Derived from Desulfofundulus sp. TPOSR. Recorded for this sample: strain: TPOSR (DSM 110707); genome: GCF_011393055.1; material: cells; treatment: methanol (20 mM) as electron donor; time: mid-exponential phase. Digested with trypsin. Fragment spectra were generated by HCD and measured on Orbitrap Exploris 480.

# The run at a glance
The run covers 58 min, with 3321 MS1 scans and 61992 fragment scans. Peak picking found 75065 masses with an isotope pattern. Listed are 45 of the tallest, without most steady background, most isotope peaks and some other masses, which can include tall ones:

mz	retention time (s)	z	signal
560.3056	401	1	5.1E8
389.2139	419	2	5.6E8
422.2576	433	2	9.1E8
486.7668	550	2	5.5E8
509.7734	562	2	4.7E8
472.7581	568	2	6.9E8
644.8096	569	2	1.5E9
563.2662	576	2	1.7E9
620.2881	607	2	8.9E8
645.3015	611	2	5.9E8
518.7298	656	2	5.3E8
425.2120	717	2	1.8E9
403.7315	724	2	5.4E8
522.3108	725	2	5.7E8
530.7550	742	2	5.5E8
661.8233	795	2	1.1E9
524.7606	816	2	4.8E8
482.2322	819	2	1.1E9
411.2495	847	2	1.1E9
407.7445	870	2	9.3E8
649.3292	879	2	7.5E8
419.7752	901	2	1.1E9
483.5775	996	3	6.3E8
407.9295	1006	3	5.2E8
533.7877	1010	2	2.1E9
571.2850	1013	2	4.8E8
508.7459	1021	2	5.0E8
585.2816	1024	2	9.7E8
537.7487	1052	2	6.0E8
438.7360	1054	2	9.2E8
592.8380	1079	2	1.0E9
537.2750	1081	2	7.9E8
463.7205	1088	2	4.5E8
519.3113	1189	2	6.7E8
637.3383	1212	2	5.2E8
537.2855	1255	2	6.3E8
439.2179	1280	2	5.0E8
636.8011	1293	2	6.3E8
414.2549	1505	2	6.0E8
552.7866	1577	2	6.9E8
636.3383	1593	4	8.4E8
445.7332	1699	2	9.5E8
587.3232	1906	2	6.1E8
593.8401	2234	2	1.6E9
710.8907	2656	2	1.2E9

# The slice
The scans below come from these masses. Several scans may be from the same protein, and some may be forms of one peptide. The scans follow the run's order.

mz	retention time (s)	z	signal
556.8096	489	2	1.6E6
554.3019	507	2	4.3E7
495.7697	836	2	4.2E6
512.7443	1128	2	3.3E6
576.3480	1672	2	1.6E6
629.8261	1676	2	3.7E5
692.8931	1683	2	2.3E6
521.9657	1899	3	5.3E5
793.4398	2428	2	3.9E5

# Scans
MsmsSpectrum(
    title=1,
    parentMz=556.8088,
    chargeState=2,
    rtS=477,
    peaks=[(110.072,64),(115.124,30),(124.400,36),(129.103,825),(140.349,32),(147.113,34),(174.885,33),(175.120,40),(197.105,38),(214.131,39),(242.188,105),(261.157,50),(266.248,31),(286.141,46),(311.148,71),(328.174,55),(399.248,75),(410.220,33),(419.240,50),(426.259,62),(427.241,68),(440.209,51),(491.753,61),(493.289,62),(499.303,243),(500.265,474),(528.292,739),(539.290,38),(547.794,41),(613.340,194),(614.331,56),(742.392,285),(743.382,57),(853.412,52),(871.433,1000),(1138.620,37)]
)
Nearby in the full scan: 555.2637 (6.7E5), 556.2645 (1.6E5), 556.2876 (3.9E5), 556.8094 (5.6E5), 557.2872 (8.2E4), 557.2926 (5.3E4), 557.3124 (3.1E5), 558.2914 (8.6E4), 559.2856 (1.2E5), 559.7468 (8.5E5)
Ions assigned: 175.120 [y_1]; 499.303 [y_4]; 613.340 [y_5]; 742.392 [y_6]; 871.433 [y_7]; 242.188 [b_2]; 853.412 [y_7-H2O]; 491.753 [y_8-NH3^2]
First choice: LKEENPQVR
ID confidence: 0.98
Alternative assignments: none close
From: Methanogenic corrinoid protein MtbC1 (SAMN02745219_02120, A0A1M6HVG3, Desulfofundulus thermosubterraneus)

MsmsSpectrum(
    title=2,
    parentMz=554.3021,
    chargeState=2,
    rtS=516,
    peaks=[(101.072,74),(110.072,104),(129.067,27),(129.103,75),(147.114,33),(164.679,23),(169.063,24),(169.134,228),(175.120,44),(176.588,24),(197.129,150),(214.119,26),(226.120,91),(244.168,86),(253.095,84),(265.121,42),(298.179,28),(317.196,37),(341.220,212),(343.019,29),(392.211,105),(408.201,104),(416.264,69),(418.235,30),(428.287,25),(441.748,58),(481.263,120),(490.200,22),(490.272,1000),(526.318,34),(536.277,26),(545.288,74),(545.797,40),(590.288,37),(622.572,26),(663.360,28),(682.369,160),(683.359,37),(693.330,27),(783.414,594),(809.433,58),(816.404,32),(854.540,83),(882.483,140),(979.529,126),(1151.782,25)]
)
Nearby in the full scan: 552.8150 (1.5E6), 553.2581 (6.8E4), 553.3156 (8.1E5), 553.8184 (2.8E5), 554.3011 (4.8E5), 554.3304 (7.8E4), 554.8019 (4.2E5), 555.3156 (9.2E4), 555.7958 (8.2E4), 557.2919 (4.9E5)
Ions assigned: 175.120 [y_1]; 317.196 [y_3]; 416.264 [y_4]; 682.369 [y_6]; 783.414 [y_7]; 392.211 [y_7^2]; 882.483 [y_8]; 441.748 [y_8^2]; 979.529 [y_9]; 490.272 [y_9^2]; 129.067 [b_2]; 226.120 [b_3]; 481.263 [y_9-H2O^2]; 101.072 [a_2]; 545.797 [precursor-NH3^2]; 169.134 [int PV-CO]; 197.129 [int PV]; 298.179 [int PVT]; 110.072 [imm(H)]
First choice: GAPVTEHVAAR
ID confidence: 0.99
Alternative assignments: none close
From: Methanogenic corrinoid protein MtbC1 (SAMN02745219_02120, A0A1M6HVG3, Desulfofundulus thermosubterraneus)

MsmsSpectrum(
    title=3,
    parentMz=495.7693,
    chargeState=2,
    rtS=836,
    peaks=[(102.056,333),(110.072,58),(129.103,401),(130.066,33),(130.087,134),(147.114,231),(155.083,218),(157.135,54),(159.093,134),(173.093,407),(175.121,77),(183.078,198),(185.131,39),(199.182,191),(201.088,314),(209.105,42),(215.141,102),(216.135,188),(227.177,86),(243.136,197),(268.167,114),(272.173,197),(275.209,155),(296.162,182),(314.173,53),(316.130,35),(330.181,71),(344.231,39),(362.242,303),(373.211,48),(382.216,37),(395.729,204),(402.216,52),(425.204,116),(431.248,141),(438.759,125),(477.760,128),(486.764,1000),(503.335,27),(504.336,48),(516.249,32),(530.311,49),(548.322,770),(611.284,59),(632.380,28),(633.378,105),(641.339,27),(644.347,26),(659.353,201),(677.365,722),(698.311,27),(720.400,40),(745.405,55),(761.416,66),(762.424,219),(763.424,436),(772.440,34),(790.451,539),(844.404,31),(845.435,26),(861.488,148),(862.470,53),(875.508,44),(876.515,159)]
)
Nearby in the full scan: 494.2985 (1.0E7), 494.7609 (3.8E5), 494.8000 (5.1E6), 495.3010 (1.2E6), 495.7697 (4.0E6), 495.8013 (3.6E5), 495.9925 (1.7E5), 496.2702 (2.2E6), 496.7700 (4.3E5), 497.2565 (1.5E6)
Ions assigned: 147.114 [y_1]; 275.209 [y_2]; 362.242 [y_3]; 548.322 [y_4]; 677.365 [y_5]; 790.451 [y_6]; 395.729 [y_6^2]; 861.488 [y_7]; 431.248 [y_7^2]; 201.088 [b_2]; 314.173 [b_3]; 129.103 [y_1-H2O]; 130.087 [y_1-NH3]; 344.231 [y_3-H2O]; 530.311 [y_4-H2O]; 659.353 [y_5-H2O]; 330.181 [y_5-H2O^2]; 772.440 [y_6-H2O]; 183.078 [b_2-H2O]; 296.162 [b_3-H2O]; 425.204 [b_4-H2O]; 611.284 [b_5-H2O]; 698.311 [b_6-H2O]; 102.056 [a_1]; 173.093 [a_2]; 486.764 [precursor-H2O^2]; 157.135 [int AL-CO]; 185.131 [int AL]; 215.141 [int LE-CO]; 216.135 [int SK]; 243.136 [int LE]; 316.130 [int EW]; 402.216 [int WSK]; 516.249 [int LEWS]; 159.093 [imm(W)]
First choice: EALEWSKK
ID confidence: 0.99
Alternative assignments: none close
From: TRAP-type C4-dicarboxylate transport system, substrate-binding protein (SAMN02745219_00230, A0A1M6APT6, Desulfofundulus thermosubterraneus)

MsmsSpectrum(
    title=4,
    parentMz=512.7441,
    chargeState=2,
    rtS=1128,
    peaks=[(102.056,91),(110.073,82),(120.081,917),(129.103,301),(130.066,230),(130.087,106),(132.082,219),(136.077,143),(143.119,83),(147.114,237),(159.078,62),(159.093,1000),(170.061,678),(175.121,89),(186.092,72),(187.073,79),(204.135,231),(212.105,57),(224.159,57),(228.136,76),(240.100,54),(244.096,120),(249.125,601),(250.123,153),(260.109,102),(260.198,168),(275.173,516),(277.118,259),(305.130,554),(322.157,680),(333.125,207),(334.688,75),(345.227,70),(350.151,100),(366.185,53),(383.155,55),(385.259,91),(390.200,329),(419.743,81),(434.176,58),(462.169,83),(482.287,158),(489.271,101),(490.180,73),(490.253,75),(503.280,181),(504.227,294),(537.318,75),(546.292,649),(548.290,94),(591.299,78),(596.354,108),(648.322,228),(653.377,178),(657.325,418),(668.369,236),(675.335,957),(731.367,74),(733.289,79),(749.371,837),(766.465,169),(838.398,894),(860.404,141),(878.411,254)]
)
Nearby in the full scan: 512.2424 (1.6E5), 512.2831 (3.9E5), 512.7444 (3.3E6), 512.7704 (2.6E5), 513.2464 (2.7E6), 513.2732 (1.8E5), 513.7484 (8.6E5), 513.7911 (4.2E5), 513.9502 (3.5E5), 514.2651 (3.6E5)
Ions assigned: 147.114 [y_1]; 204.135 [y_2]; 275.173 [y_3]; 390.200 [y_4]; 489.271 [y_5]; 546.292 [y_6]; 675.335 [y_7]; 838.398 [y_8]; 350.151 [b_2]; 129.103 [y_1-H2O]; 130.087 [y_1-NH3]; 657.325 [y_7-H2O]; 322.157 [a_2]; 504.227 [precursor-NH3^2]; 159.078 [int EG-CO]; 187.073 [int EG]; 244.096 [int DAG]; 102.056 [imm(E)]; 136.077 [imm(Y)]; 159.093 [imm(W)]
First choice: WYEGVDAGK
ID confidence: 0.99
Alternative assignments: none close
From: serine-type D-Ala-D-Ala carboxypeptidase (GFC01_11990, A0A6N7IU39, Desulfofundulus thermobenzoicus)

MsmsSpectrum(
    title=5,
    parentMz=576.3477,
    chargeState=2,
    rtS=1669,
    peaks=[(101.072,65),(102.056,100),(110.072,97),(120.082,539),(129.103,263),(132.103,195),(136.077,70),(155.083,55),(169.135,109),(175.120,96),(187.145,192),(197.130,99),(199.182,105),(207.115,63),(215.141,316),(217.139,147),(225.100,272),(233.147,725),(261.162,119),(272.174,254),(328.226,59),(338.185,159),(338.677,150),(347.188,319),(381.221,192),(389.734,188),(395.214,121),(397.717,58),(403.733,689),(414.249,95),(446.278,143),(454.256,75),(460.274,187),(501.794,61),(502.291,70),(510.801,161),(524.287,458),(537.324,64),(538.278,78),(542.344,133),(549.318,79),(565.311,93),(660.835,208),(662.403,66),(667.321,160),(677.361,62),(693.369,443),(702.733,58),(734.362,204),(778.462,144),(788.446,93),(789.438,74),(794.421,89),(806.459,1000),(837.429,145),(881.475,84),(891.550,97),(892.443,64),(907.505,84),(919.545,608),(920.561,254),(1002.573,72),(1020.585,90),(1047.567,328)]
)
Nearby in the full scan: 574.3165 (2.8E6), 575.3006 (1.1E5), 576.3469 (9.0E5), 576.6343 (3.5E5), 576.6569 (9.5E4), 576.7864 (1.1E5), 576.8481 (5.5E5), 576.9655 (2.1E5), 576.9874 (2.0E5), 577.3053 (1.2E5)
Ions assigned: 132.103 [y_1]; 233.147 [y_2]; 565.311 [b_5]; 693.369 [b_6]; 347.188 [b_6^2]; 806.459 [b_7]; 403.733 [b_7^2]; 919.545 [b_8]; 460.274 [b_8^2]; 1020.585 [b_9]; 510.801 [b_9^2]; 215.141 [y_2-H2O]; 328.226 [y_3-H2O]; 338.185 [b_6-H2O^2]; 338.677 [b_6-NH3^2]; 788.446 [b_7-H2O]; 789.438 [b_7-NH3]; 395.214 [b_7-NH3^2]; 1002.573 [b_9-H2O]; 501.794 [b_9-H2O^2]; 502.291 [b_9-NH3^2]; 778.462 [a_7]; 891.550 [a_8]; 101.072 [imm(Q)]; 102.056 [imm(E)]; 110.072 [imm(H)]
First choice: KEHGLQIITL
ID confidence: 0.99
Alternative assignments: none close
From: TRAP-type C4-dicarboxylate transport system, substrate-binding protein (SAMN02745219_00230, A0A1M6APT6, Desulfofundulus thermosubterraneus)

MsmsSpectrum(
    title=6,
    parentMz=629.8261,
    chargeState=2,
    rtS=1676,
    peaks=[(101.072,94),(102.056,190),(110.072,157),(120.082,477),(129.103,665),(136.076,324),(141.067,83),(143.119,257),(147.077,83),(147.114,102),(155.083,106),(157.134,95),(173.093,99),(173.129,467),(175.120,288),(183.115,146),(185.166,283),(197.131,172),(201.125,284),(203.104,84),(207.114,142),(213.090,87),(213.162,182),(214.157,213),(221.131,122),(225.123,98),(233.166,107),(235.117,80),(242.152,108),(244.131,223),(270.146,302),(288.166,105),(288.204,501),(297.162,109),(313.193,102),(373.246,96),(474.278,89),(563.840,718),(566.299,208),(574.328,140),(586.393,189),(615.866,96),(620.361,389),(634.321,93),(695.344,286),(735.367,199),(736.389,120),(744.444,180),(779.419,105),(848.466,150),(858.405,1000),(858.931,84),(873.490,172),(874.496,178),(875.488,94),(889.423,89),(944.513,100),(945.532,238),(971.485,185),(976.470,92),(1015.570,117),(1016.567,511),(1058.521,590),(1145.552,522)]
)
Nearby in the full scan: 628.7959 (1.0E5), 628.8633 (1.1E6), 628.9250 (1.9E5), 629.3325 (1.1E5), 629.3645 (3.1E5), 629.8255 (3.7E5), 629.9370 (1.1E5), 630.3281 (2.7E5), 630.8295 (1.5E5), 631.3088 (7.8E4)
Ions assigned: 175.120 [y_1]; 288.204 [y_2]; 566.299 [y_4]; 695.344 [y_5]; 858.405 [y_6]; 971.485 [y_7]; 1058.521 [y_8]; 1145.552 [y_9]; 201.125 [b_2]; 183.115 [b_2-H2O]; 270.146 [b_3-H2O]; 173.129 [a_2]; 102.056 [imm(E)]; 136.076 [imm(Y)]
First choice: ISSIYEYDLR
ID confidence: 0.99
Alternative assignments: none close
From: serine-type D-Ala-D-Ala carboxypeptidase (GFC01_11990, A0A6N7IU39, Desulfofundulus thermobenzoicus)

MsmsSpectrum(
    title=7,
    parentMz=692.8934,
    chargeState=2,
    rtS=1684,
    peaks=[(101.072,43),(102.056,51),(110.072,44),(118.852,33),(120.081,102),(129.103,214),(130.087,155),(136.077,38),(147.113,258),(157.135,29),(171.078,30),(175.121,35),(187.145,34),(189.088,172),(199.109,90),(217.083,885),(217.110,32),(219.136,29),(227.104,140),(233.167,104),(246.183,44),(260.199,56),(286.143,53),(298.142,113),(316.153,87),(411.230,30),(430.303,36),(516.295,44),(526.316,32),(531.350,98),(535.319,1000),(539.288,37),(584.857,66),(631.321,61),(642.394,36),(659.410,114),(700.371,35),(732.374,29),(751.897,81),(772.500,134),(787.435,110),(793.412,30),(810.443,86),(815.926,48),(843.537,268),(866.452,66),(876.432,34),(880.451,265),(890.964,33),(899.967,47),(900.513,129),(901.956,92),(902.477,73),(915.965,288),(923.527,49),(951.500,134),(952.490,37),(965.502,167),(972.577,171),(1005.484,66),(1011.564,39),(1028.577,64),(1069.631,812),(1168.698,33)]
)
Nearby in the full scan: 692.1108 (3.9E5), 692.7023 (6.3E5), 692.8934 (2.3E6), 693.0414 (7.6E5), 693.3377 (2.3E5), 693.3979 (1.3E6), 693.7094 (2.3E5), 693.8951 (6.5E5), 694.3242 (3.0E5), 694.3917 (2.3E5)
Ions assigned: 147.113 [y_1]; 260.199 [y_2]; 430.303 [y_4]; 531.350 [y_5]; 659.410 [y_6]; 772.500 [y_7]; 843.537 [y_8]; 972.577 [y_9]; 1069.631 [y_10]; 535.319 [y_10^2]; 1168.698 [y_11]; 584.857 [y_11^2]; 217.083 [b_2]; 316.153 [b_3]; 129.103 [y_1-H2O]; 130.087 [y_1-NH3]; 642.394 [y_6-NH3]; 526.316 [y_10-H2O^2]; 298.142 [b_3-H2O]; 189.088 [a_2]; 199.109 [int PE-CO]; 227.104 [int PE]; 539.288 [int PEALQ]; 101.072 [imm(Q)]; 102.056 [imm(E)]
First choice: SEVPEALQTGIIK
ID confidence: 0.99
Alternative assignments: none close
From: TRAP-type C4-dicarboxylate transport system, substrate-binding protein (SAMN02745219_00230, A0A1M6APT6, Desulfofundulus thermosubterraneus)

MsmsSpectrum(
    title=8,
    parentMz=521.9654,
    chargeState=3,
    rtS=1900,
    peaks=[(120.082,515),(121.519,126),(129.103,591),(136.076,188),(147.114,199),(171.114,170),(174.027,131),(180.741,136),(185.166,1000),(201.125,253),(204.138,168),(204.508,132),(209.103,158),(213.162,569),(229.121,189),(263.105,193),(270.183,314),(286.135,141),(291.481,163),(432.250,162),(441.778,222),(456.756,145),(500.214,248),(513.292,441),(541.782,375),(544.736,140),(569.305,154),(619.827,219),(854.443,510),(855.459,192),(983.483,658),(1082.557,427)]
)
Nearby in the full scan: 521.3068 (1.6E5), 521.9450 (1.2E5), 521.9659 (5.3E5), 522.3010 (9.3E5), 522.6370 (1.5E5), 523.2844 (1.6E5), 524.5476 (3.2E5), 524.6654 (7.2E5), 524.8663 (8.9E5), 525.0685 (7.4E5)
Ions assigned: 147.114 [y_1]; 204.138 [y_2]; 432.250 [y_4]; 569.305 [y_5]; 854.443 [y_8]; 983.483 [y_9]; 1082.557 [y_10]; 541.782 [y_10^2]; 619.827 [y_12^2]; 213.162 [b_2]; 129.103 [y_1-H2O]; 185.166 [a_2]; 171.114 [int IG]; 201.125 [int VE-CO]; 229.121 [int VE]; 270.183 [int IGV]
First choice: VLIGVVEGDIHDIGK
ID confidence: 0.65
Alternative assignments: VIIGVVEGDIHDIGK (0.35)
These differ only by I and L, which have the same mass.
From: Methanogenic corrinoid protein MtbC1 (SAMN02745219_02120, A0A1M6HVG3, Desulfofundulus thermosubterraneus)

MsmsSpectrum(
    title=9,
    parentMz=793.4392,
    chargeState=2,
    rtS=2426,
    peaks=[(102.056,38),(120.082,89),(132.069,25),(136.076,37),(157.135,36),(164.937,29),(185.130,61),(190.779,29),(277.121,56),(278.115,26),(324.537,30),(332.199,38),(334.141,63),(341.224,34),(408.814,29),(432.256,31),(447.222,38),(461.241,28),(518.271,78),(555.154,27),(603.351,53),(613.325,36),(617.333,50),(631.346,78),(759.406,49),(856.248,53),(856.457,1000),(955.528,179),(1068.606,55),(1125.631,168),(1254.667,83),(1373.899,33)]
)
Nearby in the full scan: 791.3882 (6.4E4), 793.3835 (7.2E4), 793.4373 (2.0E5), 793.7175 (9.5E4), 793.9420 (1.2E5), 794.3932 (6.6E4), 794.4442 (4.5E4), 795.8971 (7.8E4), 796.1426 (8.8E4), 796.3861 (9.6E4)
Ions assigned: 759.406 [y_7]; 856.457 [y_8]; 955.528 [y_9]; 1068.606 [y_10]; 1125.631 [y_11]; 1254.667 [y_12]; 185.130 [b_2]; 332.199 [b_3]; 461.241 [b_4]; 518.271 [b_5]; 631.346 [b_6]; 157.135 [a_2]; 603.351 [a_6]; 277.121 [int FE]; 334.141 [int FEG]; 102.056 [imm(E)]; 120.082 [imm(F)]
First choice: AIFEGLVPGIEEVGR
ID confidence: 0.99
Alternative assignments: none close
From: Methanogenic corrinoid protein MtbC1 (SAMN02745219_02120, A0A1M6HVG3, Desulfofundulus thermosubterraneus)

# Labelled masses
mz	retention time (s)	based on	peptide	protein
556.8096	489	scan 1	LKEENPQVR	Methanogenic corrinoid protein MtbC1 (A0A1M6HVG3)
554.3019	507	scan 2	GAPVTEHVAAR	Methanogenic corrinoid protein MtbC1 (A0A1M6HVG3)
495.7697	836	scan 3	EALEWSKK	TRAP-type C4-dicarboxylate transport system, substrate-binding protein (A0A1M6APT6)
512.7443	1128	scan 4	WYEGVDAGK	serine-type D-Ala-D-Ala carboxypeptidase (A0A6N7IU39)
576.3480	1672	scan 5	KEHGLQIITL	TRAP-type C4-dicarboxylate transport system, substrate-binding protein (A0A1M6APT6)
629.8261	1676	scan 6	ISSIYEYDLR	serine-type D-Ala-D-Ala carboxypeptidase (A0A6N7IU39)
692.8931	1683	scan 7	SEVPEALQTGIIK	TRAP-type C4-dicarboxylate transport system, substrate-binding protein (A0A1M6APT6)
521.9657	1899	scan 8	VLIGVVEGDIHDIGK (I or L uncertain)	Methanogenic corrinoid protein MtbC1 (A0A1M6HVG3)
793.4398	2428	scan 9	AIFEGLVPGIEEVGR	Methanogenic corrinoid protein MtbC1 (A0A1M6HVG3)

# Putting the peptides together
- Scans 1, 2, 8 and 9: 4 peptides of Methanogenic corrinoid protein MtbC1 (SAMN02745219_02120, A0A1M6HVG3, Desulfofundulus thermosubterraneus). These scans cover residues 43-57, 98-112, 170-178 and 183-193 of its 227 residues.
- Scans 3, 5 and 7: 3 peptides of TRAP-type C4-dicarboxylate transport system, substrate-binding protein (SAMN02745219_00230, A0A1M6APT6, Desulfofundulus thermosubterraneus). These scans cover residues 205-217 and 289-305 of its 352 residues.
- Scans 4 and 6: 2 peptides of serine-type D-Ala-D-Ala carboxypeptidase (GFC01_11990, A0A6N7IU39, Desulfofundulus thermobenzoicus). These scans cover residues 207-216 and 231-239 of its 397 residues.